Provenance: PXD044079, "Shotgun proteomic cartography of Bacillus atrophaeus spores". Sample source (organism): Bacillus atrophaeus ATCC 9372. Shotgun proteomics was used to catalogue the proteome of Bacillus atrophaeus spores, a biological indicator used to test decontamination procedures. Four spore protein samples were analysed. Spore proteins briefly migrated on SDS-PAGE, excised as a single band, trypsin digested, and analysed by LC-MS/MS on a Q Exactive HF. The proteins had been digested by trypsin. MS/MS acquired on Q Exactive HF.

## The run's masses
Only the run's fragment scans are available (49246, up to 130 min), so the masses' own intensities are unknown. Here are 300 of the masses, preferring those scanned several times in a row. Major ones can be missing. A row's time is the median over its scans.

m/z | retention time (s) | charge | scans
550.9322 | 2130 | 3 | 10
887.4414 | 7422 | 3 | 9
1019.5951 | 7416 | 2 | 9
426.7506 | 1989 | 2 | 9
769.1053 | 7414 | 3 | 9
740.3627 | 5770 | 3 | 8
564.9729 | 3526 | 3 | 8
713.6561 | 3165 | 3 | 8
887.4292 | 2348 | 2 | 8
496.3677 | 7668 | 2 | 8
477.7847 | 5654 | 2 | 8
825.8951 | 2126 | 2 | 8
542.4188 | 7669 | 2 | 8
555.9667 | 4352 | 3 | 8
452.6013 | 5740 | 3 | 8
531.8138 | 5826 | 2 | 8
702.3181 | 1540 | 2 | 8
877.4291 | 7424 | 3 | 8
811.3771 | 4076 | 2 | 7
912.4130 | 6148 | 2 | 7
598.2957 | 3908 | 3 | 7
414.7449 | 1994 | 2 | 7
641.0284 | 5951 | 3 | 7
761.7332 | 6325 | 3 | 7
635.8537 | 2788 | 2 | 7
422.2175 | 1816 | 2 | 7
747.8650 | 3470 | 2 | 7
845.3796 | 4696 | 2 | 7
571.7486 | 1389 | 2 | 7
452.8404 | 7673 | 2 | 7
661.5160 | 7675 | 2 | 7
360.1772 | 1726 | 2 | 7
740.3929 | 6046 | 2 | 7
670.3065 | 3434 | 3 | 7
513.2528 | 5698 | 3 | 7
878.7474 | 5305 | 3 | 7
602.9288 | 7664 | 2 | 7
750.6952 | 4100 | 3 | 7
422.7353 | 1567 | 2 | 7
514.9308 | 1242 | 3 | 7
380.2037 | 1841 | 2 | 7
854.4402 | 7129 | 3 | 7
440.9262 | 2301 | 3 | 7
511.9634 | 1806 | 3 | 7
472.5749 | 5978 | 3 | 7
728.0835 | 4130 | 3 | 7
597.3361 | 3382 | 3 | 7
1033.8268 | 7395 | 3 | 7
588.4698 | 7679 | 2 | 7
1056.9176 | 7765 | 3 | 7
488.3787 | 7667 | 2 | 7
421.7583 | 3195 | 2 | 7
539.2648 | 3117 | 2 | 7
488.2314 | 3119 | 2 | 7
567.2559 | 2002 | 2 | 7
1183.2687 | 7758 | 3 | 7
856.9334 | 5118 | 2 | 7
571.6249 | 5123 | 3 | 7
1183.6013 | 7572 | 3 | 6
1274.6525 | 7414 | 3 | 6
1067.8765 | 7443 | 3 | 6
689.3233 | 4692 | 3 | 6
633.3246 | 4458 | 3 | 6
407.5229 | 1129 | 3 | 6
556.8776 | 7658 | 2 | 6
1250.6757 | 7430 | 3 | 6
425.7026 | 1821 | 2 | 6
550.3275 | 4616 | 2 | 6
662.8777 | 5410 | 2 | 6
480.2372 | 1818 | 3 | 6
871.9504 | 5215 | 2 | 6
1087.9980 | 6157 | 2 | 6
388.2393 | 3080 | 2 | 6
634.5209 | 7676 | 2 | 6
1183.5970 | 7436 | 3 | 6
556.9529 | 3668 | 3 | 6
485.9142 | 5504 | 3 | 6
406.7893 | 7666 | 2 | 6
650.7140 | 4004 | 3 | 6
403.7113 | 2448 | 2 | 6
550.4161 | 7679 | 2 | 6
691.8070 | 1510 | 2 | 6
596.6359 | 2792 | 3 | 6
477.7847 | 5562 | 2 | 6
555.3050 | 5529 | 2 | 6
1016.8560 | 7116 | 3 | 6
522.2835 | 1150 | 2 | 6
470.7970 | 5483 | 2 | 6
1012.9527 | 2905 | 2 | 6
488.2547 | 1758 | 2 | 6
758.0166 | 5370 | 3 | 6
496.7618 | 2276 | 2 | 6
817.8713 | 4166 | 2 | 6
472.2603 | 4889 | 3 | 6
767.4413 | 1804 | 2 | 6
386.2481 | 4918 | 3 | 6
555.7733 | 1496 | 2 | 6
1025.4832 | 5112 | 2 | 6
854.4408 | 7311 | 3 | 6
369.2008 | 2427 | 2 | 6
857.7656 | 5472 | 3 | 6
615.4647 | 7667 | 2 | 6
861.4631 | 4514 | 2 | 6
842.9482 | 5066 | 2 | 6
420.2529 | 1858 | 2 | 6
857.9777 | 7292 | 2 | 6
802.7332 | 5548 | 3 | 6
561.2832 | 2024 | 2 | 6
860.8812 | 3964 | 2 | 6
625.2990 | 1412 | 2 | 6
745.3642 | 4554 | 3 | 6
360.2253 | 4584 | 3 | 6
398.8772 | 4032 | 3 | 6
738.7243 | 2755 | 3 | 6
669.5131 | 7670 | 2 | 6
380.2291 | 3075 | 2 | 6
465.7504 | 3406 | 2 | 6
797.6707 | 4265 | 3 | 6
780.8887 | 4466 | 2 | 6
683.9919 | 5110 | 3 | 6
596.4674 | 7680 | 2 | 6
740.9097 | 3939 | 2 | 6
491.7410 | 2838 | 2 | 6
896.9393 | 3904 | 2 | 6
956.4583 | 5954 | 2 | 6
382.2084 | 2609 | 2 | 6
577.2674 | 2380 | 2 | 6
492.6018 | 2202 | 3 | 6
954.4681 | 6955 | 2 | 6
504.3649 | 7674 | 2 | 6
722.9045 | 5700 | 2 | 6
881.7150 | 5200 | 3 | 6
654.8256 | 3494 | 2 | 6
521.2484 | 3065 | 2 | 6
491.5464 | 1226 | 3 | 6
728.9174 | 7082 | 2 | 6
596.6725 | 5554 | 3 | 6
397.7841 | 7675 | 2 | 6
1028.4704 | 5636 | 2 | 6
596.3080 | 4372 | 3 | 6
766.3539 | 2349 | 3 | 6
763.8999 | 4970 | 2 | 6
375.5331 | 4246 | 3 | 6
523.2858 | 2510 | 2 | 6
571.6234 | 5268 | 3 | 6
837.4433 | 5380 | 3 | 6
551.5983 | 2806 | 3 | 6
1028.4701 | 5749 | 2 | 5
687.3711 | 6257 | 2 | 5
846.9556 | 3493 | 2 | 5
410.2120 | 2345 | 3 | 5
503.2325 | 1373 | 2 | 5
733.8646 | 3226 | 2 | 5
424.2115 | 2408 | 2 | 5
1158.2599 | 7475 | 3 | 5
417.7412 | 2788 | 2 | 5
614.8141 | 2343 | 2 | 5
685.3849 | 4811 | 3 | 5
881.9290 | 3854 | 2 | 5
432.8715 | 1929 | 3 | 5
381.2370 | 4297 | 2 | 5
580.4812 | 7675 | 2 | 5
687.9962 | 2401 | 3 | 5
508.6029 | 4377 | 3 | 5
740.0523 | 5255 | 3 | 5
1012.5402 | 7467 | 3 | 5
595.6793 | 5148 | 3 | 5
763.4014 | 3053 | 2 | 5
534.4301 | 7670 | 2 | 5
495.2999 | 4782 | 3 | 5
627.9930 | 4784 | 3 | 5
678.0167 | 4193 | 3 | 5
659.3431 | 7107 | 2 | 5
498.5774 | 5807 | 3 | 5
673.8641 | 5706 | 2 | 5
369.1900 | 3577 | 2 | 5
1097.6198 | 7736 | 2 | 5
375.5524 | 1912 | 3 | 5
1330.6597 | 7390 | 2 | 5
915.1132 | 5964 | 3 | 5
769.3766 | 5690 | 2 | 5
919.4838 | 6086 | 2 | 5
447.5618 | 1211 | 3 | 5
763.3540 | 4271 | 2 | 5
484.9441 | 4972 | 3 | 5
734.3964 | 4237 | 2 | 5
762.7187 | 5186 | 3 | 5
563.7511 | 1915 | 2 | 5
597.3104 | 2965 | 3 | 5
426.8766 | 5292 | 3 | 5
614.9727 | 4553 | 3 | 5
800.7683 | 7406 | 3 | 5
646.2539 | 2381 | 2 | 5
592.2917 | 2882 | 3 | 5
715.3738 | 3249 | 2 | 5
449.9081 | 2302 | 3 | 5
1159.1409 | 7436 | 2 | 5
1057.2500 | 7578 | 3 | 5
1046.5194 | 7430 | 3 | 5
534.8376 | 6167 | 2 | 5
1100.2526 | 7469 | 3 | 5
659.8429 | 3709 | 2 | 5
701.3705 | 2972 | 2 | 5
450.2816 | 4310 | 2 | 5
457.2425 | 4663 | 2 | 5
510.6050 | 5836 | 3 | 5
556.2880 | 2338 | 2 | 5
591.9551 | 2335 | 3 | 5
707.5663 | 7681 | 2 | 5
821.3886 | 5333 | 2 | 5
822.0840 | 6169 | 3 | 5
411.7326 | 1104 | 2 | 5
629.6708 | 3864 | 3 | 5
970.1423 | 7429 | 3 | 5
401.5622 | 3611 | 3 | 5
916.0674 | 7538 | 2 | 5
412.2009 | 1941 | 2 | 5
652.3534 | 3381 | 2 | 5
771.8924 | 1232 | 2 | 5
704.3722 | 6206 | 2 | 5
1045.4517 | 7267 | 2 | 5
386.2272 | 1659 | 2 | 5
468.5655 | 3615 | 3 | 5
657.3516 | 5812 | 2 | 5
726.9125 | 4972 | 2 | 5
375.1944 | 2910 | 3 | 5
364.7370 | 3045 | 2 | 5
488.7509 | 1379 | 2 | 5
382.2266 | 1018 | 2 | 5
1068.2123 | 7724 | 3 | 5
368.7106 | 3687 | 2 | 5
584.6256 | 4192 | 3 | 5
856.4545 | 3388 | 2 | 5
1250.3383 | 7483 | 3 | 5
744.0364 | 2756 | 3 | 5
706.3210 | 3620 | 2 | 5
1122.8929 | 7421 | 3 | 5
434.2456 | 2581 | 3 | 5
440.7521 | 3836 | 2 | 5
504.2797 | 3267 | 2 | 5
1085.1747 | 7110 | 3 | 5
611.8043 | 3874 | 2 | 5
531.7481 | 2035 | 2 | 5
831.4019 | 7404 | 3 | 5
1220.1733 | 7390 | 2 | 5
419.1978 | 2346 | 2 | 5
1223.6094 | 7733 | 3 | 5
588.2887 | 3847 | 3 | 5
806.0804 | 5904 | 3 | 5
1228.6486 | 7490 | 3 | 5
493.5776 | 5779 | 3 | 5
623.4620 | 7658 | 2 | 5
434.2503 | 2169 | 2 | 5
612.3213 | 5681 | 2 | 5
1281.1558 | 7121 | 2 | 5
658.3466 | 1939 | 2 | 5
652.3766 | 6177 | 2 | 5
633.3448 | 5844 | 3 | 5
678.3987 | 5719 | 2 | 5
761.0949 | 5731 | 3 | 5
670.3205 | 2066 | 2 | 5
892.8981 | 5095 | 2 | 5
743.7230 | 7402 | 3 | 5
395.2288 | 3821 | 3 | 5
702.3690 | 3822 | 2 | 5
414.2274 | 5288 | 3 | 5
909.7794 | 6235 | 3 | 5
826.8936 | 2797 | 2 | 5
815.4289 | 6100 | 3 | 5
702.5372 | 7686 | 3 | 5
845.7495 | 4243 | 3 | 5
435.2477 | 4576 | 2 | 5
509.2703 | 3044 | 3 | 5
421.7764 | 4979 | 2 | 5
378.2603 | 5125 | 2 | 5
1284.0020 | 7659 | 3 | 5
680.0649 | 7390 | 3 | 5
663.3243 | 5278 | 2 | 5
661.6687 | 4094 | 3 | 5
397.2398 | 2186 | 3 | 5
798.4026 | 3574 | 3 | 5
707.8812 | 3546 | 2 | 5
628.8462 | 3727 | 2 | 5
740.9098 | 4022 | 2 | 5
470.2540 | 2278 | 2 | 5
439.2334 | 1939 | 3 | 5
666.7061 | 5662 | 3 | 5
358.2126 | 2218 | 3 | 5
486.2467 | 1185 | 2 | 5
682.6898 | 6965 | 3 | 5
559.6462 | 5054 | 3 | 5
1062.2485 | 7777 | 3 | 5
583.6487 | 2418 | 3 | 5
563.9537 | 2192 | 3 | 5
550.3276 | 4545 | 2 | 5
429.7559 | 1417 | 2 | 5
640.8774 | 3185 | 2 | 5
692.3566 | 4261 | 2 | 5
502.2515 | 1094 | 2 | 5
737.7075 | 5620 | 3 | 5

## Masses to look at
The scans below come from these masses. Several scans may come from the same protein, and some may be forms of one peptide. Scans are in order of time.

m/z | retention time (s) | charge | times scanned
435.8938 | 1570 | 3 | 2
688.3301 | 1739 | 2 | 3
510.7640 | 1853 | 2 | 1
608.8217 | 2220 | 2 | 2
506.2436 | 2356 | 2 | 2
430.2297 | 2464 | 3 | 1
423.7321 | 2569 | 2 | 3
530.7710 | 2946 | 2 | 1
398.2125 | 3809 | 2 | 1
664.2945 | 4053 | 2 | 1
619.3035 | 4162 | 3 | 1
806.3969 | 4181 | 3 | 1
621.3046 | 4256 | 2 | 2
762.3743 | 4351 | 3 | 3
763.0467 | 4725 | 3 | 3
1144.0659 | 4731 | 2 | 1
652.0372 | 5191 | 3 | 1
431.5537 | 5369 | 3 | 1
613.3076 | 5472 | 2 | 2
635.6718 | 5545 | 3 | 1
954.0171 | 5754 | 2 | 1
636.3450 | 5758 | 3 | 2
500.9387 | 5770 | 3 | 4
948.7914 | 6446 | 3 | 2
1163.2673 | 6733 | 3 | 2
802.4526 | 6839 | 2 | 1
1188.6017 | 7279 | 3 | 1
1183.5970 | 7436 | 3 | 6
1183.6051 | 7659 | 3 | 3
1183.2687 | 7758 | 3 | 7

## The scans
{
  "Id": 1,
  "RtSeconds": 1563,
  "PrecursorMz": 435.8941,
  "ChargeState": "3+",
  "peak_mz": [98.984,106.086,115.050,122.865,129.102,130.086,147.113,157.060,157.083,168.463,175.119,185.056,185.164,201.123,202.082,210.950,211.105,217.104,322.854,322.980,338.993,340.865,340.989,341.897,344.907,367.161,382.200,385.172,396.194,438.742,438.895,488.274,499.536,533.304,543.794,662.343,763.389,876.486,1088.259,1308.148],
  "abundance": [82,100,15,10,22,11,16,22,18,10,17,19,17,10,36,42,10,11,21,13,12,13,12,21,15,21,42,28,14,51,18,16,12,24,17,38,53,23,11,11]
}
Assigned peaks: 175.119: y1, 533.304: y4, 662.343: y5, 763.389: y6, 382.200: y6^2, 876.486: y7, 438.742: y7^2, 488.274: y8^2, 202.082: b2, 543.794: y9-18^2, 185.056: b2-17
Peptide call: SNEVLTETKER
Match confidence: very strong, 99%
From: Ribosome-recycling factor (frr, A0ABM5LWC9)

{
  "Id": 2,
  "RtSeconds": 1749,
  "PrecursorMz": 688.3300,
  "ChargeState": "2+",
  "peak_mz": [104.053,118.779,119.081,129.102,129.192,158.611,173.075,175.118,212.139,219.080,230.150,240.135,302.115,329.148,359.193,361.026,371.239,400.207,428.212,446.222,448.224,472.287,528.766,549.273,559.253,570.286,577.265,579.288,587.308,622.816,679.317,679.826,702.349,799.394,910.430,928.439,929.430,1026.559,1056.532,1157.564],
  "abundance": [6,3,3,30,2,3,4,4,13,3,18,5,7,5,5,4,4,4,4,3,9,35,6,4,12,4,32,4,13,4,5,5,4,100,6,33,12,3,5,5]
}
Assigned peaks: 175.118: y1, 371.239: y3, 472.287: y4, 587.308: y5, 702.349: y6, 799.394: y7, 400.207: y7^2, 928.439: y8, 1056.532: y9, 528.766: y9^2, 1157.564: y10, 579.288: y10^2, 622.816: y11^2, 219.080: b2, 448.224: b4, 577.265: b5, 570.286: y5-17, 910.430: y8-18, 302.115: b3-18, 559.253: b5-18, 329.148: b6-17^2, 549.273: a5, 679.317: prec-18^2, 679.826: prec-17^2, 212.139: int(TK-18), 230.150: int(TK), 359.193: int(TKE), 446.222: int(STKE), 104.053: imm M
Peptide call: MSTKEPDDTPVR
Match confidence: very strong, 99%
From: DEAD-box ATP-dependent RNA helicase CshA (cshA, A0ABM5M4I0)

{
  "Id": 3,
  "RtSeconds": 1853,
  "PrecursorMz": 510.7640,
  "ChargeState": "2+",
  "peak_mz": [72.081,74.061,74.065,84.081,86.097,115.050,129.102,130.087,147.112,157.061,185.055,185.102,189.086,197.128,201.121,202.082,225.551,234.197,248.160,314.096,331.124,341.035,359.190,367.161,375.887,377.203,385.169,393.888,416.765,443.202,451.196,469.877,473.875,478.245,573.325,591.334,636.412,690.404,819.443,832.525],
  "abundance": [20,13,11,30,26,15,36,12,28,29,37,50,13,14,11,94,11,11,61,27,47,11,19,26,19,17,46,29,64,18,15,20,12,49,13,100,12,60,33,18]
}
Against scan 1, the neutral mass is about 285.15 Da lighter. Recurring here: that scan's b2. Moved by the same mass: that scan's y4 to 248.160 (y2 here), y5 to 377.203 (y3 here), y6 to 478.245 (y4 here), y7 to 591.334 (y5 here).
Assigned peaks: 147.112: y1, 248.160: y2, 377.203: y3, 478.245: y4, 591.334: y5, 690.404: y6, 819.443: y7, 202.082: b2, 331.124: b3, 129.102: y1-18, 130.087: y1-17, 359.190: y3-18, 573.325: y5-18, 185.055: b2-17, 314.096: b3-17, 72.081: imm V, 74.061: imm T, 84.081: imm K-17, 86.097: imm L/I
Peptide call: SNEVLTETK
Match confidence: very strong, 99%
From: Ribosome-recycling factor (frr, A0ABM5LWC9)

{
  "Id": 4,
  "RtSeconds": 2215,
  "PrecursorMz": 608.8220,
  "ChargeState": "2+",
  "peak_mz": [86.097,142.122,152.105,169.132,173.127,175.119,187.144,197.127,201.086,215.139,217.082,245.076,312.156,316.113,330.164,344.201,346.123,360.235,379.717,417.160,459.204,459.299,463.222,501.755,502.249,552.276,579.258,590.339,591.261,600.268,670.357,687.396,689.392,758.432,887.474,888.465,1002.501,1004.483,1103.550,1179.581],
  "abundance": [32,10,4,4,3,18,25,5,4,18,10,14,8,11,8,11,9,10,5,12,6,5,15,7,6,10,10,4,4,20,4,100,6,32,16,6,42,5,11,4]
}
Assigned peaks: 175.119: y1, 360.235: y3, 459.299: y4, 590.339: y5, 687.396: y6, 344.201: y6^2, 758.432: y7, 379.717: y7^2, 887.474: y8, 1002.501: y9, 501.755: y9^2, 1103.550: y10, 552.276: y10^2, 215.139: b2, 330.164: b3, 459.204: b4, 670.357: y6-17, 197.127: b2-18, 312.156: b3-18, 187.144: a2, 201.086: int(EA), 217.082: int(TD), 245.076: int(DE), 316.113: int(DEA), 346.123: int(TDE), 417.160: int(TDEA), 86.097: imm L/I
Peptide call: LTDEAPMVGKR
Match confidence: very strong, 99%
From: DEAD-box ATP-dependent RNA helicase CshA (cshA, A0ABM5M4I0)

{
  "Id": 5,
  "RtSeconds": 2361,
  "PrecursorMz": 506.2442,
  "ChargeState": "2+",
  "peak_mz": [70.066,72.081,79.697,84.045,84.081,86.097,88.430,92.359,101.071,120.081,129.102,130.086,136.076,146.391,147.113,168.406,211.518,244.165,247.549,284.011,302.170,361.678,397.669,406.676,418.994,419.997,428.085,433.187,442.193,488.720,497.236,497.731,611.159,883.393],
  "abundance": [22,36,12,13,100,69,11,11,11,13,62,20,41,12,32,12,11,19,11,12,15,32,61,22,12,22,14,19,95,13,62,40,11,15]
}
Assigned peaks: no assignments
Peptide call: none found

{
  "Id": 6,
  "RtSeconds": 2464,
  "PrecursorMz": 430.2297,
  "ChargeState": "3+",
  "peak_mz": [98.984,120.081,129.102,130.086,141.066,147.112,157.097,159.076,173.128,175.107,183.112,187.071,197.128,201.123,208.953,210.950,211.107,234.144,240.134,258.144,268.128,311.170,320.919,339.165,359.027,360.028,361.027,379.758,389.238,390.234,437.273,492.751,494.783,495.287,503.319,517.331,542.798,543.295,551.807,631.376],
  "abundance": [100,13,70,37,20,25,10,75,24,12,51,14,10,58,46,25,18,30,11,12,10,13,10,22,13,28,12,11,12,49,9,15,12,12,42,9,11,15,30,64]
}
Assigned peaks: 147.112: y1, 389.238: y3, 517.331: y4, 379.758: y6^2, 437.273: y7^2, 494.783: y8^2, 551.807: y9^2, 187.071: b2, 129.102: y1-18, 130.086: y1-17, 258.144: y2-18, 542.798: y9-18^2, 543.295: y9-17^2, 159.076: a2, 495.287: y8^2 iso1
Peptide call: DANDDLKKLEK
Match confidence: very strong, 99%
From: Ribosome-recycling factor (frr, A0ABM5LWC9)

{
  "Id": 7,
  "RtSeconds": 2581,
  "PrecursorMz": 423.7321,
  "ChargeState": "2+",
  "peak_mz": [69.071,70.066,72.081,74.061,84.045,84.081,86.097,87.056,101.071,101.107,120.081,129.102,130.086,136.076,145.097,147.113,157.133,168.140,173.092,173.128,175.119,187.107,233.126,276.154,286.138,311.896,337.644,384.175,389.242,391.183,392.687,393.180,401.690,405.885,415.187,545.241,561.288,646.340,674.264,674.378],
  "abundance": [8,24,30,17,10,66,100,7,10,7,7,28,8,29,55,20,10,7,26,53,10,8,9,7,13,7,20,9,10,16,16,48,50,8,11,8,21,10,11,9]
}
Assigned peaks: 147.113: y1, 276.154: y2, 389.242: y3, 561.288: y5, 674.378: y6, 173.092: b2, 129.102: y1-18, 130.086: y1-17, 74.061: a1, 145.097: a2, 286.138: int(IGD), 84.045: imm E-18, 84.081: imm K-17, 86.097: imm L/I, 101.107: imm K
Peptide call: TAIGDIEK
Match confidence: very strong, 99%
From: Ribosome-recycling factor (frr, A0ABM5LWC9)

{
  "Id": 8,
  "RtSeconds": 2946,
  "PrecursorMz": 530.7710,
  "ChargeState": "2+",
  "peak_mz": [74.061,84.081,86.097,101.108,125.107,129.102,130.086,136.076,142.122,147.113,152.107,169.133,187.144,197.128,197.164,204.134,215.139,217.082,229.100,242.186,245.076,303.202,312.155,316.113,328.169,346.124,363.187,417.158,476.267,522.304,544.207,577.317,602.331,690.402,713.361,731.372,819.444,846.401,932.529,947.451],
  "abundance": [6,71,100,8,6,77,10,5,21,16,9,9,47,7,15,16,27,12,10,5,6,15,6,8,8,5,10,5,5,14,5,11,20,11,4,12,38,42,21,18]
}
Compared with scan 4, this peptide measures about 156.10 Da lighter. Recurring here: that scan's b2. Moved by the same mass: scan 4's y3 to 204.134 (y2 here), y4 to 303.202 (y3 here), y7 to 602.331 (y6 here), y8 to 731.372 (y7 here), y9 to 846.401 (y8 here).
Assigned peaks: 147.113: y1, 204.134: y2, 303.202: y3, 602.331: y6, 731.372: y7, 846.401: y8, 947.451: y9, 215.139: b2, 129.102: y1-18, 130.086: y1-17, 713.361: y7-18, 197.128: b2-18, 312.155: b3-18, 187.144: a2, 217.082: int(TD), 229.100: int(PM), 245.076: int(DE), 316.113: int(DEA), 328.169: int(PMV), 346.124: int(TDE), 417.158: int(TDEA), 74.061: imm T, 84.081: imm K-17, 86.097: imm L/I, 101.108: imm K
Peptide call: LTDEAPMVGK
Match confidence: very strong, 99%
From: DEAD-box ATP-dependent RNA helicase CshA (cshA, A0ABM5M4I0)
Another precursor seems to contribute: KIEITLSEK, charge 2, m/z 530.82; its peaks: 242.186: b2, 363.187: y3, 476.267: y4, 577.317: y5, 690.402: y6, 819.444: y7, 932.529: y8

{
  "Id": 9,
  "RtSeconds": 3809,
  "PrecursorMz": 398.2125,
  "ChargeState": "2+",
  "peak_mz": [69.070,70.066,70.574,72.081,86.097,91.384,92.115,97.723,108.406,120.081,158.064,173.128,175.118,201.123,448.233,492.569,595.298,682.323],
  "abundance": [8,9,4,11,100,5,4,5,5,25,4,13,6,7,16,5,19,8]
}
Assigned peaks: 175.118: y1, 448.233: y4, 595.298: y5, 682.323: y6, 201.123: b2, 173.128: a2, 86.097: imm L/I, 120.081: imm F
Peptide call: ISFAMAR
Match confidence: very strong, 99%
From: Amino acid transporter (BATR1942_16745, A0ABM5M2C7)

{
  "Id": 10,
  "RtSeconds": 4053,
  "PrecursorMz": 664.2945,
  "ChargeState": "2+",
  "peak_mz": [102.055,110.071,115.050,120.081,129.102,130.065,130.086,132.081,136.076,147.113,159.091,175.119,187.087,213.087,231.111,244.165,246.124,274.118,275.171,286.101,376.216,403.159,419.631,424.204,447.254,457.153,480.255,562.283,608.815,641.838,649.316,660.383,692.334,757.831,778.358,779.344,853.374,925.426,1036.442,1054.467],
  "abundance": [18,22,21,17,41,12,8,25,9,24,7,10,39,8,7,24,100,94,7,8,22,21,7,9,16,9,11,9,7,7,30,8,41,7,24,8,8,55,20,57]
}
Assigned peaks: 147.113: y1, 275.171: y2, 376.216: y3, 447.254: y4, 562.283: y5, 649.316: y6, 778.358: y7, 925.426: y8, 1054.467: y9, 274.118: b2, 403.159: b3, 129.102: y1-18, 130.086: y1-17, 246.124: a2, 102.055: imm E, 120.081: imm F, 159.091: imm W
Peptide call: SWEFESDATQK
Match confidence: very strong, 99%
From: DinB family protein (BATR1942_06705, A0ABM5LX61)

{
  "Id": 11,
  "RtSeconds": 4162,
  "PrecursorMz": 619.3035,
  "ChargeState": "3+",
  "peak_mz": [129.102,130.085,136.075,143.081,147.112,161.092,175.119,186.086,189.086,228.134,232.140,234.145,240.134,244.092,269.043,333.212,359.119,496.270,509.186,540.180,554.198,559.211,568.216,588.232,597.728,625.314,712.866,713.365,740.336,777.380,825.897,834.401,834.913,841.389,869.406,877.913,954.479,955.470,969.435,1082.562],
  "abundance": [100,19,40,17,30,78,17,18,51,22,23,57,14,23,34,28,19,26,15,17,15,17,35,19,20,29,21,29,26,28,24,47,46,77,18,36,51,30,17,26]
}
Assigned peaks: 147.112: y1, 234.145: y2, 333.212: y3, 496.270: y4, 625.314: y5, 740.336: y6, 841.389: y7, 954.479: y8, 1082.562: y9, 712.866: y12^2, 777.380: y13^2, 834.401: y14^2, 877.913: y15^2, 189.086: b2, 129.102: y1-18, 130.085: y1-17, 825.897: y14-17^2, 869.406: y15-17^2, 161.092: a2, 228.134: int(VQ), 244.092: int(NE), 359.119: int(NED), 509.186: int(TDEY), 136.075: imm Y, 713.365: y12^2 iso1
Peptide call: TSNEDVQKLTDEYVSK
Match confidence: very strong, 99%
From: Ribosome-recycling factor (frr, A0ABM5LWC9)

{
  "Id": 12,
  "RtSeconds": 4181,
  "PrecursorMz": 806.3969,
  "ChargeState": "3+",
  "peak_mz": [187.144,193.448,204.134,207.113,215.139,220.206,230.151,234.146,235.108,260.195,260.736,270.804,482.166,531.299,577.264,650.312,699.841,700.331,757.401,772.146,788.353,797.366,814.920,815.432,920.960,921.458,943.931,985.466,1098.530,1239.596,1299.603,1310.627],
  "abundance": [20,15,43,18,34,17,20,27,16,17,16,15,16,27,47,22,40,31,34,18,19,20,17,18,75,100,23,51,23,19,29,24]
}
Assigned peaks: 204.134: y2, 531.299: y5, 757.401: y14^2, 814.920: y15^2, 920.960: y17^2, 985.466: y18^2, 577.264: b5, 943.931: b17^2, 1098.530: b20-18^2, 921.458: y17^2 iso1
Peptide call: MSTKEPDDTPVRLTDEAPMVGK
Match confidence: strong, 90%
From: DEAD-box ATP-dependent RNA helicase CshA (cshA, A0ABM5M4I0)

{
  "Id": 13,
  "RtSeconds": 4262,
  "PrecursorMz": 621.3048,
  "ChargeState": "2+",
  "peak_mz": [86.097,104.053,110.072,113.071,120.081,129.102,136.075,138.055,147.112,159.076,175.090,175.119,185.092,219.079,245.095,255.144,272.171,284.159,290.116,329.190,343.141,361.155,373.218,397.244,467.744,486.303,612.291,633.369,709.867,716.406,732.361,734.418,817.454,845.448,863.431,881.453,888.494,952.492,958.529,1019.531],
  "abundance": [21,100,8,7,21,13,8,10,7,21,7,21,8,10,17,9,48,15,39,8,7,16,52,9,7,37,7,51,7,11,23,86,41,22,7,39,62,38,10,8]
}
Assigned peaks: 175.119: y1, 272.171: y2, 373.218: y3, 486.303: y4, 633.369: y5, 734.418: y6, 881.453: y7, 952.492: y8, 159.076: b2, 290.116: b3, 361.155: b4, 255.144: y2-17, 716.406: y6-18, 817.454: y7-64, 888.494: y8-64, 467.744: y8-18^2, 1019.531: y9-64, 343.141: b4-18, 219.079: int(AM[+15.9949]), 86.097: imm L/I, 104.053: imm M, 120.081: imm F
Peptide call: TGMAM[+15.9949]TFITPR
Match confidence: very strong, 99%
From: DEAD-box ATP-dependent RNA helicase CshA (cshA, A0ABM5M4I0)
Another precursor seems to contribute: SPVILGVSEGAGR, charge 2, m/z 621.35; its peaks: 185.092: b2, 284.159: b3, 397.244: b4, 732.361: y8, 845.448: y9, 958.529: y10

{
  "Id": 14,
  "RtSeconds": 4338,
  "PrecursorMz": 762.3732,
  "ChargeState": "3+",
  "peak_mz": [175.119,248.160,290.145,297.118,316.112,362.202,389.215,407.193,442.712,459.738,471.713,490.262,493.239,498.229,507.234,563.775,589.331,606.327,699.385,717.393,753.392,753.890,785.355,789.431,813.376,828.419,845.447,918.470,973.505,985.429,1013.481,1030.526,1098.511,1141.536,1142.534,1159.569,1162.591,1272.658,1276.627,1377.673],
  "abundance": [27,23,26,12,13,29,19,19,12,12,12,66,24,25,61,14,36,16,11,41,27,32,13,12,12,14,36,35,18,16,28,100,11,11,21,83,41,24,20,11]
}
Assigned peaks: 175.119: y1, 290.145: y2, 389.215: y3, 490.262: y4, 589.331: y5, 717.393: y6, 845.447: y7, 973.505: y8, 1030.526: y9, 1159.569: y10, 1272.658: y11, 813.376: b7, 407.193: b7^2, 471.713: b8^2, 507.234: b9^2, 563.775: b10^2, 828.419: y7-17, 1142.534: y10-17, 498.229: b9-18^2
Peptide call: M[+15.9949]KEPTLD[-18.0106]EAIEGQQQVTVDR
Match confidence: very weak, 35%
Other contenders: M[+15.9949]KE[-18.0106]PTLDEAIEGQQQVTVDR, very weak, 30%; M[+15.9949]KEPT[-18.0106]LDEAIEGQQQVTVDR, very weak, 20%
The peaks do not settle the modification site.
From: DEAD-box ATP-dependent RNA helicase CshA (cshA, A0ABM5M4I0)

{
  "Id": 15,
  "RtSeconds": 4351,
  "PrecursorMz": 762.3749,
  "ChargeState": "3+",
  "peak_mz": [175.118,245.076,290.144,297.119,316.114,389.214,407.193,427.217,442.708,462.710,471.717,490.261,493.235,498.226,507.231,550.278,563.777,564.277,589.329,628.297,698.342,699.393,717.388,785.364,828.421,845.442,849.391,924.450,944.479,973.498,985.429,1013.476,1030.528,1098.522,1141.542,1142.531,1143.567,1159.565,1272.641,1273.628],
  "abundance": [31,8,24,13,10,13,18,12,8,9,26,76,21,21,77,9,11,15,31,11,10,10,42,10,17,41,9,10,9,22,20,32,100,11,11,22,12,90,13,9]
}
Assigned peaks: 175.118: y1, 290.144: y2, 389.214: y3, 490.261: y4, 589.329: y5, 717.388: y6, 845.442: y7, 973.498: y8, 1030.528: y9, 1159.565: y10, 1272.641: y11, 698.342: b6, 407.193: b7^2, 471.717: b8^2, 1013.476: b9, 507.231: b9^2, 563.777: b10^2, 628.297: b11^2, 828.421: y7-17, 1141.542: y10-18, 1142.531: y10-17, 785.364: y14-18^2, 462.710: b8-18^2, 498.226: b9-18^2, 245.076: int(DE), 316.114: int(DEA), 427.217: int(PTLD), 564.277: b10^2 iso1
Peptide call: M[+15.9949]KE[-18.0106]PTLDEAIEGQQQVTVDR
Match confidence: very weak, 30%
Other contenders: M[+15.9949]KEPTLD[-18.0106]EAIEGQQQVTVDR, very weak, 30%; M[+15.9949]KEPT[-18.0106]LDEAIEGQQQVTVDR, very weak, 25%; M[+15.9949]KEPTLDE[-18.0106]AIEGQQQVTVDR, very weak, 5%
The peaks do not settle the modification site.
From: DEAD-box ATP-dependent RNA helicase CshA (cshA, A0ABM5M4I0)

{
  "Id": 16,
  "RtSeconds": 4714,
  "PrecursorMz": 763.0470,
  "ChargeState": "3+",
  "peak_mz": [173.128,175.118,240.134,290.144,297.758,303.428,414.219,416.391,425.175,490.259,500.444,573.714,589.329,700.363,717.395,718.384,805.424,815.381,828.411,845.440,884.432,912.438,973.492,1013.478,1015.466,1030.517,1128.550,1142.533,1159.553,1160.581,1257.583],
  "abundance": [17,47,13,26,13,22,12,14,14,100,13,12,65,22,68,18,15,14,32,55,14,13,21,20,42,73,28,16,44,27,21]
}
Assigned peaks: 175.118: y1, 290.144: y2, 490.259: y4, 589.329: y5, 717.395: y6, 845.440: y7, 973.492: y8, 1030.517: y9, 1159.553: y10, 700.363: b6, 815.381: b7, 1015.466: b9, 1128.550: b10, 1257.583: b11, 828.411: y7-17, 414.219: y7-18^2, 1013.478: y9-17, 1142.533: y10-17
Peptide call: MKEPTLDEAIEGQQQVTVDR
Match confidence: very strong, 99%
From: DEAD-box ATP-dependent RNA helicase CshA (cshA, A0ABM5M4I0)

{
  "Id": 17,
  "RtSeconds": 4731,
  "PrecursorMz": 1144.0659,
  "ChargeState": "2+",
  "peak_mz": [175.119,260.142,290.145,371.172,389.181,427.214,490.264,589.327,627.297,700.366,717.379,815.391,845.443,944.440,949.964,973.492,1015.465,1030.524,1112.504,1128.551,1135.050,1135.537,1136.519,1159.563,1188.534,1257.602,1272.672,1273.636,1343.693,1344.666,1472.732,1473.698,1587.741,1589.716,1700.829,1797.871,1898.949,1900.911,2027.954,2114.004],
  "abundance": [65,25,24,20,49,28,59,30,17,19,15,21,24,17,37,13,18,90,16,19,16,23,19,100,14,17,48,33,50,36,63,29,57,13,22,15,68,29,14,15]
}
Same neutral mass as scan 16, in a different charge state and at about the same time. Shared peaks include scan 16's y2, y4, y5, y6, y7, y8, y9 and y10.
Assigned peaks: 175.119: y1, 290.145: y2, 490.264: y4, 589.327: y5, 717.379: y6, 845.443: y7, 973.492: y8, 1030.524: y9, 1159.563: y10, 1272.672: y11, 1343.693: y12, 1472.732: y13, 1587.741: y14, 1700.829: y15, 2027.954: y18, 260.142: b2, 389.181: b3, 700.366: b6, 815.391: b7, 944.440: b8, 1015.465: b9, 1128.551: b10, 1257.602: b11, 1797.871: b16, 1898.949: b17, 949.964: b17^2, 371.172: b3-18, 1135.050: prec-18^2, 1135.537: prec-17^2, 427.214: int(PTLD), 627.297: int(PTLDEA)
Peptide call: MKEPTLDEAIEGQQQVTVDR
Match confidence: very strong, 99%
From: DEAD-box ATP-dependent RNA helicase CshA (cshA, A0ABM5M4I0)

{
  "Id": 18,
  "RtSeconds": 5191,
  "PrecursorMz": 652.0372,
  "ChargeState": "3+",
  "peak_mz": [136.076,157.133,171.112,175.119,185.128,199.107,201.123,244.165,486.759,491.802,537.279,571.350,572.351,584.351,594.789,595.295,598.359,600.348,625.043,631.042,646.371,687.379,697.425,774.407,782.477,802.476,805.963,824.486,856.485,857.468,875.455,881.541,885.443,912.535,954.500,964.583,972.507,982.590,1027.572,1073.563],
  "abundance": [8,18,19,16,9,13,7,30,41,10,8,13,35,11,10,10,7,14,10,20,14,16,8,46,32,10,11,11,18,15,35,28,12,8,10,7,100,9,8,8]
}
Assigned peaks: 175.119: y1, 572.351: y5, 687.379: y6, 774.407: y7, 875.455: y8, 972.507: y9, 486.759: y9^2, 1073.563: y10, 537.279: y10^2, 185.128: b2, 782.477: b8, 881.541: b9, 982.590: b10, 491.802: b10^2, 954.500: y9-18, 964.583: b10-18, 157.133: a2, 171.112: int(LG), 199.107: int(TP), 201.123: int(VT)
Peptide call: AILKADLGVTPTSDGNIIR
Match confidence: very strong, 99%
From: Ribosome-recycling factor (frr, A0ABM5LWC9)

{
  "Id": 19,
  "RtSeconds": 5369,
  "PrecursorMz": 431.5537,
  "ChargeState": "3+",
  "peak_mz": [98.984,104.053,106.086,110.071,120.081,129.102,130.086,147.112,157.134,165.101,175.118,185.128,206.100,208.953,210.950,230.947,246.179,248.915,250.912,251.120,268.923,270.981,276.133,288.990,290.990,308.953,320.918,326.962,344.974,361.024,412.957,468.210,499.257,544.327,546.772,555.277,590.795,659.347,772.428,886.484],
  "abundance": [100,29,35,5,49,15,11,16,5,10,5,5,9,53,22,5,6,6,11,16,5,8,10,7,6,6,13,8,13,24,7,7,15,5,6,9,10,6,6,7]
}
Assigned peaks: 147.112: y1, 544.327: y4, 659.347: y5, 772.428: y6, 886.484: y7, 129.102: y1-18, 130.086: y1-17, 499.257: y8-17^2, 251.120: a2, 104.053: imm M, 110.071: imm H, 120.081: imm F
Peptide call: MFQNLDHFLK
Match confidence: very strong, 99%
From: DinB family protein (BATR1942_06705, A0ABM5LX61)

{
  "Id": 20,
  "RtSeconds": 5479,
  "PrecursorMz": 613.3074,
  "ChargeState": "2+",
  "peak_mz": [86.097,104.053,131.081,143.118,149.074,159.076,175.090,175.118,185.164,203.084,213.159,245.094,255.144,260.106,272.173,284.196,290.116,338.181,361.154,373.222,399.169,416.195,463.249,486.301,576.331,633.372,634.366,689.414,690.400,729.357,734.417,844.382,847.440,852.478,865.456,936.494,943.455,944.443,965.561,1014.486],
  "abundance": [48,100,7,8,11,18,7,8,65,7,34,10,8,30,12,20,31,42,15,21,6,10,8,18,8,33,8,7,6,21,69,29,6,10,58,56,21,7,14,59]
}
Relative to scan 13, this peptide measures about 15.99 Da lighter. Shared peaks include scan 13's b3, b4, y1, y2, y3, y4, y5 and y6. Shifted by that mass: scan 13's y7 to 865.456, y8 to 936.494.
Assigned peaks: 175.118: y1, 272.173: y2, 373.222: y3, 486.301: y4, 633.372: y5, 734.417: y6, 865.456: y7, 936.494: y8, 159.076: b2, 290.116: b3, 361.154: b4, 255.144: y2-17, 847.440: y7-18, 131.081: a2, 175.090: int(MA-28), 203.084: int(MA), 260.106: int(GMA), 86.097: imm L/I, 104.053: imm M
Peptide call: TGMAMTFITPR
Match confidence: very strong, 99%
From: DEAD-box ATP-dependent RNA helicase CshA (cshA, A0ABM5M4I0)

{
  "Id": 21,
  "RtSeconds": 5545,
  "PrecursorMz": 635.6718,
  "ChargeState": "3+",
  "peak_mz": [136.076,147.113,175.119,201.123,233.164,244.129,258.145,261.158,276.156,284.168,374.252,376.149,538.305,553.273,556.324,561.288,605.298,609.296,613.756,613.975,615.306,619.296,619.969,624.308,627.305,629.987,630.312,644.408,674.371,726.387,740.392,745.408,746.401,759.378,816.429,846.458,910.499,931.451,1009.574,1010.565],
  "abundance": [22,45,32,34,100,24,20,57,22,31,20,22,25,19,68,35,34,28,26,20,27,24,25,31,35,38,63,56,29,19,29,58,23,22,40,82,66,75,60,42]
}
Relative to scan 7, this peptide measures about 1058.54 Da heavier. Shared peaks include scan 7's y1, y2, y5 and y6.
Assigned peaks: 147.113: y1, 276.156: y2, 561.288: y5, 674.371: y6, 745.408: y7, 846.458: y8, 816.429: b7, 931.451: b8, 258.145: y2-18, 538.305: b5-18, 376.149: int(PYD), 605.298: int(PYDKT), 136.076: imm Y
Peptide call: M[+15.9949]LVIT[-18.0106]PYDKTAIGDIEK
Match confidence: weak, 60%
Other contenders: M[+15.9949]LVITPYD[-18.0106]KTAIGDIEK, very weak, 15%
The peaks do not settle the modification site.
From: Ribosome-recycling factor (frr, A0ABM5LWC9), if the peptide is right

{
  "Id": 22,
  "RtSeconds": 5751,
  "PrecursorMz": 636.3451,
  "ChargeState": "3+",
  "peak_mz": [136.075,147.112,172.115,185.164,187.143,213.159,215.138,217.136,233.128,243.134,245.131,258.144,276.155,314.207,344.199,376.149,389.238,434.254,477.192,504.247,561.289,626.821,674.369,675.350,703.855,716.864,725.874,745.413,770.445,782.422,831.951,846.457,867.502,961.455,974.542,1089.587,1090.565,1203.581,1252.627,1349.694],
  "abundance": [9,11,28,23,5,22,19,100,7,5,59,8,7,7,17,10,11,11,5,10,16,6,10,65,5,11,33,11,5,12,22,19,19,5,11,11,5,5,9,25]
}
Against scan 7, this peptide measures about 1060.56 Da heavier. Recurring here: that scan's y1, y2, y3, y5 and y6.
Assigned peaks: 147.112: y1, 276.155: y2, 389.238: y3, 561.289: y5, 674.369: y6, 745.413: y7, 846.457: y8, 974.542: y9, 1089.587: y10, 1252.627: y11, 626.821: y11^2, 1349.694: y12, 675.350: y12^2, 725.874: y13^2, 782.422: y14^2, 831.951: y15^2, 245.131: b2, 344.199: b3, 258.144: y2-18, 716.864: y13-18^2, 217.136: a2, 185.164: int(LV-28), 187.143: int(IT-28), 213.159: int(LV), 215.138: int(IT), 243.134: int(IE), 314.207: int(VIT), 376.149: int(PYD), 504.247: int(PYDK), 136.075: imm Y
Peptide call: MLVITPYDKTAIGDIEK
Match confidence: very strong, 99%
From: Ribosome-recycling factor (frr, A0ABM5LWC9)

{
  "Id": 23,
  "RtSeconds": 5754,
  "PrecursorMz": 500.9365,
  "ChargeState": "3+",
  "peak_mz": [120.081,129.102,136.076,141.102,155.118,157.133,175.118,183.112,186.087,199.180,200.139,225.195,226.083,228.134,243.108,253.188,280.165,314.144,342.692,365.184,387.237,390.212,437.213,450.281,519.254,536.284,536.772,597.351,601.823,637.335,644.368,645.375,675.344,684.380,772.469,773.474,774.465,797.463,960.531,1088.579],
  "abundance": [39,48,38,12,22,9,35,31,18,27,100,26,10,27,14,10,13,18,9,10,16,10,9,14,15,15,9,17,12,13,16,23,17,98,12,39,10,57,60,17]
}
Assigned peaks: 175.118: y1, 450.281: y3, 597.351: y4, 684.380: y5, 342.692: y5^2, 797.463: y6, 960.531: y7, 1088.579: y8, 601.823: y9^2, 637.335: y10^2, 228.134: b2, 536.284: y8-17^2, 200.139: a2, 186.087: int(AN), 243.108: int(NQ), 314.144: int(ANQ), 519.254: int(NQYI), 120.081: imm F, 136.076: imm Y
Peptide call: NLANQYISFFKR
Match confidence: very strong, 99%
From: Putative NAD(P)H nitroreductase (BATR1942_01805, A0ABN3Z857)

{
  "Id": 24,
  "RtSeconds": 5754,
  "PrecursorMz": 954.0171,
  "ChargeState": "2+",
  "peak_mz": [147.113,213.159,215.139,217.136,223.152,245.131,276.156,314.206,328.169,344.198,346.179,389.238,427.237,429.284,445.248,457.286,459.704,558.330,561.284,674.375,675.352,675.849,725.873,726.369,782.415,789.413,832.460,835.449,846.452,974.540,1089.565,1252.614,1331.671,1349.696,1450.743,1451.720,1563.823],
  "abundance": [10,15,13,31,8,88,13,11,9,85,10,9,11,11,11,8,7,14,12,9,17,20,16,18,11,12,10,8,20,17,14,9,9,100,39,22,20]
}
Same neutral mass as scan 22, in a different charge state and at about the same time. Recurring here: that scan's y6, y8, y9, y10, y12, y12^2, y13^2 and y14^2.
Assigned peaks: 147.113: y1, 276.156: y2, 389.238: y3, 561.284: y5, 674.375: y6, 846.452: y8, 974.540: y9, 1089.565: y10, 1349.696: y12, 675.352: y12^2, 1450.743: y13, 725.873: y13^2, 1563.823: y14, 782.415: y14^2, 245.131: b2, 344.198: b3, 457.286: b4, 558.330: b5, 1331.671: y12-18, 217.136: a2, 213.159: int(LV), 215.139: int(IT), 314.206: int(VIT), 675.849: y12^2 iso1, 726.369: y13^2 iso1
Peptide call: MLVITPYDKTAIGDIEK
Match confidence: very strong, 99%
From: Ribosome-recycling factor (frr, A0ABM5LWC9)

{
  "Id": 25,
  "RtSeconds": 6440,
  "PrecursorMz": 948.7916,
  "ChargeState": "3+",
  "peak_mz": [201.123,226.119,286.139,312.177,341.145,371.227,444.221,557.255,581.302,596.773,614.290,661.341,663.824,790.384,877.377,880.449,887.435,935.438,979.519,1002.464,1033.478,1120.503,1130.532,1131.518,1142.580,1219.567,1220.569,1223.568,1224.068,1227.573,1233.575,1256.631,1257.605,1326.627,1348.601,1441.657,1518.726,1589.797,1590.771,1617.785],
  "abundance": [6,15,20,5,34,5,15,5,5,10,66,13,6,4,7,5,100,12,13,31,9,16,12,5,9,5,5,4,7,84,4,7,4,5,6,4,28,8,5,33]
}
Assigned peaks: 312.177: y2, 661.341: y5, 790.384: y6, 887.435: y7, 444.221: y7^2, 1002.464: y8, 1130.532: y9, 1227.573: y10, 614.290: y10^2, 1326.627: y11, 663.824: y11^2, 1441.657: y12, 1223.568: y21^2, 286.139: b3, 880.449: b9, 979.519: b10, 1142.580: b11, 1256.631: b12, 1518.726: b14, 1617.785: b15, 557.255: y9-17^2, 1589.797: a15, 201.123: int(IS), 226.119: int(PQ), 341.145: int(PQD), 1224.068: y21^2 iso1
Peptide call: GLDISGVTHVYNFDVPQDPESYVHR
Match confidence: very strong, 99%
From: DEAD-box ATP-dependent RNA helicase CshA (cshA, A0ABM5M4I0)

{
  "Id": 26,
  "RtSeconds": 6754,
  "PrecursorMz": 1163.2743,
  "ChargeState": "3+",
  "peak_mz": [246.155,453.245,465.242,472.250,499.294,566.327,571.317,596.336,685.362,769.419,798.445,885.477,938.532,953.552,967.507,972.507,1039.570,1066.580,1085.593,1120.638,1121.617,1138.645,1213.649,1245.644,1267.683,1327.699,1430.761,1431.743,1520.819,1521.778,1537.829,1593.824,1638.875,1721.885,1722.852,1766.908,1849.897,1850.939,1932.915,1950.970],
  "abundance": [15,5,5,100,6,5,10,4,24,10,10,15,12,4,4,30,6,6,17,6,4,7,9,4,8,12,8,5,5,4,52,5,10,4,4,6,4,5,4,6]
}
Assigned peaks: 246.155: y2, 472.250: y4, 571.317: y5, 685.362: y6, 798.445: y7, 885.477: y8, 972.507: y9, 1085.593: y10, 1213.649: y11, 1327.699: y12, 1537.829: y14, 769.419: y14^2, 1638.875: y15, 596.336: b6, 938.532: b9, 1039.570: b10, 1138.645: b11, 1267.683: b12, 1430.761: b13, 1593.824: b14, 1721.885: b16, 1950.970: b18, 1520.819: y14-17, 465.242: b5-18, 1120.638: b11-18, 1121.617: b11-17, 453.245: int(PLNQ), 566.327: int(PLNQL)
Peptide call: ANPSLLDKVTVEYYGAQTPLNQLSSINVPEAR
Match confidence: very strong, 99%
From: Ribosome-recycling factor (frr, A0ABM5LWC9)

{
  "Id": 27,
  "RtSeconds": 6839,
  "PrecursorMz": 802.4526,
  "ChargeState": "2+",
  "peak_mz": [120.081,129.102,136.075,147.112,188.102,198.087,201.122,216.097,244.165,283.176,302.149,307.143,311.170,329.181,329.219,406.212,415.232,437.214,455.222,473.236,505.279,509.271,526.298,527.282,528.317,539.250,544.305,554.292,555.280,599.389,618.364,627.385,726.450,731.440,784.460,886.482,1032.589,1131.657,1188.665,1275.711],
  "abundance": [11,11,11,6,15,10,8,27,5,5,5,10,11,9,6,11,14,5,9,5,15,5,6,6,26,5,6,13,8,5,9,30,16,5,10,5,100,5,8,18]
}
Assigned peaks: 147.112: y1, 307.143: y2, 406.212: y3, 505.279: y4, 618.364: y5, 731.440: y6, 1032.589: y9, 1131.657: y10, 1275.711: y12, 216.097: b2, 329.181: b3, 473.236: b5, 129.102: y1-18, 198.087: b2-18, 311.170: b3-18, 455.222: b5-18, 554.292: b6-18, 555.280: b6-17, 188.102: a2, 201.122: int(LS), 302.149: int(PGF), 415.232: int(PGFL), 528.317: int(PGFLL), 627.385: int(PGFLLV), 120.081: imm F
Peptide call: NTLSGVPGFLLVVC[+57.0215]K
Match confidence: strong, 90%
From: Putative NAD(P)H nitroreductase (BATR1942_01805, A0ABN3Z857)

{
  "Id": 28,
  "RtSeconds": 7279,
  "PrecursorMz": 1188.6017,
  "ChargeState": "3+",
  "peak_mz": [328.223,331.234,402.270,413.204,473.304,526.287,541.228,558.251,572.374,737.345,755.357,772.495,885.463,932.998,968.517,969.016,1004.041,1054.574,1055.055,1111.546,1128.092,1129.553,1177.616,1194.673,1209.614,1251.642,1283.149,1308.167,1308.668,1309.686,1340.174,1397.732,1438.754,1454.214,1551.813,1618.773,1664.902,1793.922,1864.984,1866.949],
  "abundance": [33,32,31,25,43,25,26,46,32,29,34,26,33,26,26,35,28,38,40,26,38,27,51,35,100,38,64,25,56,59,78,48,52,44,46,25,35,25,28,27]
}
Assigned peaks: 331.234: y3, 402.270: y4, 473.304: y5, 572.374: y6, 772.495: y8, 1194.673: y12, 1309.686: y13, 1438.754: y14, 1551.813: y15, 1664.902: y16, 1864.984: y18, 932.998: y18^2, 968.517: y19^2, 1004.041: y20^2, 1054.574: y21^2, 1128.092: y22^2, 1209.614: y23^2, 1283.149: y24^2, 1340.174: y25^2, 1618.773: y30^2, 328.223: b3, 885.463: b8, 1177.616: y23-64^2, 1308.167: y25-64^2, 526.287: b5-18, 755.357: b7-17, 1129.553: b10-17, 969.016: y19^2 iso1, 1308.668: y25-64^2 iso1
Peptide call: TIISENNLNFYM[+15.9949]TAAAELLEDHDAVTVVAAAIK
Match confidence: very strong, 99%
From: DEAD-box ATP-dependent RNA helicase CshA (cshA, A0ABM5M4I0)

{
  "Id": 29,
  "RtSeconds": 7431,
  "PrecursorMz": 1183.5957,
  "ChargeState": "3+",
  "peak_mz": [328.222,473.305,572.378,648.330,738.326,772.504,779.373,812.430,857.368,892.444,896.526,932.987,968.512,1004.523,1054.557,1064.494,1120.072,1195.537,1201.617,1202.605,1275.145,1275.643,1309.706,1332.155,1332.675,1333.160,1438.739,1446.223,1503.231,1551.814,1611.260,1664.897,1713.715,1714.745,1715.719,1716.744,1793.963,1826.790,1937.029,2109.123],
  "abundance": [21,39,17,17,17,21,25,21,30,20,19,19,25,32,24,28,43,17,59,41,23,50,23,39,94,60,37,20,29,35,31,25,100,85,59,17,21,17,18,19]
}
Relative to scan 28, the neutral mass is about 15.02 Da lighter. Shared peaks include scan 28's y8, y13, y14, y15, y16, y18^2, y19^2 and y21^2. Moved by the same mass, divided by the ion's charge: scan 28's y30^2 to 1611.260.
Assigned peaks: 473.305: y5, 572.378: y6, 772.504: y8, 1309.706: y13, 1438.739: y14, 1551.814: y15, 1664.897: y16, 1793.963: y17, 932.987: y18^2, 968.512: y19^2, 1054.557: y21^2, 1120.072: y22^2, 1201.617: y23^2, 1275.145: y24^2, 1332.155: y25^2, 1446.223: y27^2, 1503.231: y28^2, 1611.260: y30^2, 328.222: b3, 1275.643: y24^2 iso1
Peptide call: TIISENN[+0.9840]LNFYMTAAAELLEDHDAVTVVAAAIK
Match confidence: weak, 50%
Other contenders: TIISENNLN[+0.9840]FYMTAAAELLEDHDAVTVVAAAIK, very weak, 30%; TIISEN[+0.9840]NLNFYMTAAAELLEDHDAVTVVAAAIK, very weak, 10%
The peaks do not settle the modification site.
From: DEAD-box ATP-dependent RNA helicase CshA (cshA, A0ABM5M4I0)

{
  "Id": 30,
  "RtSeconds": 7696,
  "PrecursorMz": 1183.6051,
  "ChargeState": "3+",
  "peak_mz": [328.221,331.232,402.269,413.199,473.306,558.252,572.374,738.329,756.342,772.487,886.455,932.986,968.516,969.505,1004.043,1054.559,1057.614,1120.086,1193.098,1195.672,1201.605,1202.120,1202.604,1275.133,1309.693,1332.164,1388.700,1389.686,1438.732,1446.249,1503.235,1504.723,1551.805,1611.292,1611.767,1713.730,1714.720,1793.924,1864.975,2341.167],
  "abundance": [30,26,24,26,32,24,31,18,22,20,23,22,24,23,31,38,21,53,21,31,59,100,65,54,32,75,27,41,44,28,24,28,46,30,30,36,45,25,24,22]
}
Relative to scan 28, the neutral mass is about 14.99 Da lighter. The peaks in common include scan 28's y13, y14, y15, y18, y18^2, y19^2, y20^2 and y21^2. Moved by the same mass, divided by the ion's charge: scan 28's y30^2 to 1611.292.
Assigned peaks: 331.232: y3, 402.269: y4, 473.306: y5, 572.374: y6, 772.487: y8, 1057.614: y11, 1309.693: y13, 1438.732: y14, 1551.805: y15, 1793.924: y17, 1864.975: y18, 932.986: y18^2, 968.516: y19^2, 1004.043: y20^2, 1054.559: y21^2, 1120.086: y22^2, 1201.605: y23^2, 1275.133: y24^2, 1332.164: y25^2, 1388.700: y26^2, 1503.235: y28^2, 1611.292: y30^2, 328.221: b3, 886.455: b8, 1193.098: y23-17^2, 756.342: b7-17
Peptide call: TIISEN[+0.9840]NLNFYMTAAAELLEDHDAVTVVAAAIK
Match confidence: weak, 60%
Other contenders: TIISENN[+0.9840]LNFYMTAAAELLEDHDAVTVVAAAIK, very weak, 35%
The peaks do not settle the modification site.
From: DEAD-box ATP-dependent RNA helicase CshA (cshA, A0ABM5M4I0)

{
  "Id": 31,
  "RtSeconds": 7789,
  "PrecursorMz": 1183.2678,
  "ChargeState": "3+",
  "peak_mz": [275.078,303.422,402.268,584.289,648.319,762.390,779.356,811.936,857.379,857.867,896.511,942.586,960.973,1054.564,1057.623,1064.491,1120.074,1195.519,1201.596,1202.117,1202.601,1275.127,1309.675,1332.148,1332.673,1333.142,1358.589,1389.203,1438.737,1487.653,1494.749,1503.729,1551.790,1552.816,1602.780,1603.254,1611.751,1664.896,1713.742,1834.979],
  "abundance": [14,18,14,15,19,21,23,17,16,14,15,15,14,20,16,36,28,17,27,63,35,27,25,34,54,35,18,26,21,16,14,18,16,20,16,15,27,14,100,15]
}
Against scan 28, this peptide measures about 16.00 Da lighter. Recurring here: scan 28's y4, y13, y14, y15, y16 and y21^2. Shifted by that mass, divided by the ion's charge: that scan's y22^2 to 1120.074, y23^2 to 1201.596, y24^2 to 1275.127, y25^2 to 1332.148.
Assigned peaks: 402.268: y4, 942.586: y10, 1057.623: y11, 1309.675: y13, 1438.737: y14, 1551.790: y15, 1664.896: y16, 1054.564: y21^2, 1120.074: y22^2, 1201.596: y23^2, 1275.127: y24^2, 1332.148: y25^2
Peptide call: TIISENNLNFYMTAAAELLEDHDAVTVVAAAIK
Match confidence: strong, 90%
Other contenders: C[+57.0215]NPVLLEPIMKVEVVIPEEYMGDIMGDITSR, very weak, 5%
More than one peptide fits the precursor and some of the fragments.
From: DEAD-box ATP-dependent RNA helicase CshA (cshA, A0ABM5M4I0)

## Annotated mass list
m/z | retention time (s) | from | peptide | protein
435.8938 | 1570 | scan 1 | SNEVLTETKER | frr
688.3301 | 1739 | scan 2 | MSTKEPDDTPVR | cshA
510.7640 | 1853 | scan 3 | SNEVLTETK | frr
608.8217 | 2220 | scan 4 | LTDEAPMVGKR | cshA
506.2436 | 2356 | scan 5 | unknown | -
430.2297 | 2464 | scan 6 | DANDDLKKLEK | frr
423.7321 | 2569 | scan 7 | TAIGDIEK | frr
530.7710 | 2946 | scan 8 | LTDEAPMVGK | cshA
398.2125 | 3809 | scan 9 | ISFAMAR | Amino acid transporter (A0ABM5M2C7)
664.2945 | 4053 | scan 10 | SWEFESDATQK | DinB family protein (A0ABM5LX61)
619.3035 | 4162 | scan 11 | TSNEDVQKLTDEYVSK | frr
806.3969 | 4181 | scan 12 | MSTKEPDDTPVRLTDEAPMVGK | cshA
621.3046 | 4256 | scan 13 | TGMAM[+15.9949]TFITPR | cshA
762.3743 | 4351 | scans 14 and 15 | M[+15.9949]KEPTLD[-18.0106]EAIEGQQQVTVDR (site uncertain) | cshA
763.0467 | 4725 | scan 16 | MKEPTLDEAIEGQQQVTVDR | cshA
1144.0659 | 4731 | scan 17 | MKEPTLDEAIEGQQQVTVDR | cshA
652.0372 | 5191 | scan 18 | AILKADLGVTPTSDGNIIR | frr
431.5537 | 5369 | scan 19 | MFQNLDHFLK | DinB family protein (A0ABM5LX61)
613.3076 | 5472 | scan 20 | TGMAMTFITPR | cshA
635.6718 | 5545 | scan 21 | M[+15.9949]LVIT[-18.0106]PYDKTAIGDIEK (uncertain) | frr, if the peptide is right
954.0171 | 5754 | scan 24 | MLVITPYDKTAIGDIEK | frr
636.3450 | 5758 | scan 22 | MLVITPYDKTAIGDIEK | frr
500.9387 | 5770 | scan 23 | NLANQYISFFKR | Putative NAD(P)H nitroreductase (A0ABN3Z857)
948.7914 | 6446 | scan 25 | GLDISGVTHVYNFDVPQDPESYVHR | cshA
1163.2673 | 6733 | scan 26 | ANPSLLDKVTVEYYGAQTPLNQLSSINVPEAR | frr
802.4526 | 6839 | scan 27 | NTLSGVPGFLLVVC[+57.0215]K | Putative NAD(P)H nitroreductase (A0ABN3Z857)
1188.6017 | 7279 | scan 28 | TIISENNLNFYM[+15.9949]TAAAELLEDHDAVTVVAAAIK | cshA
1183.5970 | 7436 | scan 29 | TIISENN[+0.9840]LNFYMTAAAELLEDHDAVTVVAAAIK (site uncertain) | cshA
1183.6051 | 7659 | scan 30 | TIISEN[+0.9840]NLNFYMTAAAELLEDHDAVTVVAAAIK (site uncertain) | cshA
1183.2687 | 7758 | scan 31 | TIISENNLNFYMTAAAELLEDHDAVTVVAAAIK | cshA

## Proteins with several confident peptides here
- Scans 1, 3, 6, 7, 11, 18, 22, 24 and 26: 8 peptides of Ribosome-recycling factor (frr, A0ABM5LWC9). These scans cover residues 2-12, 32-99, 134-144 and 155-170 of its 185 residues. Scan 21 may belong here too.
- Scans 2, 4, 8, 12, 13, 14, 15, 16, 17, 20, 25, 28, 29, 30 and 31: 8 peptides of DEAD-box ATP-dependent RNA helicase CshA (cshA, A0ABM5M4I0). These scans cover residues 304-328, 338-348, 367-386 and 389-444 of its 497 residues.
- Scans 10 and 19: 2 peptides of DinB family protein (BATR1942_06705, A0ABM5LX61). These scans cover residues 1-21 of its 167 residues.
- Scans 23 and 27: 2 peptides of Putative NAD(P)H nitroreductase (BATR1942_01805, A0ABN3Z857). These scans cover residues 68-79 and 94-108 of its 194 residues.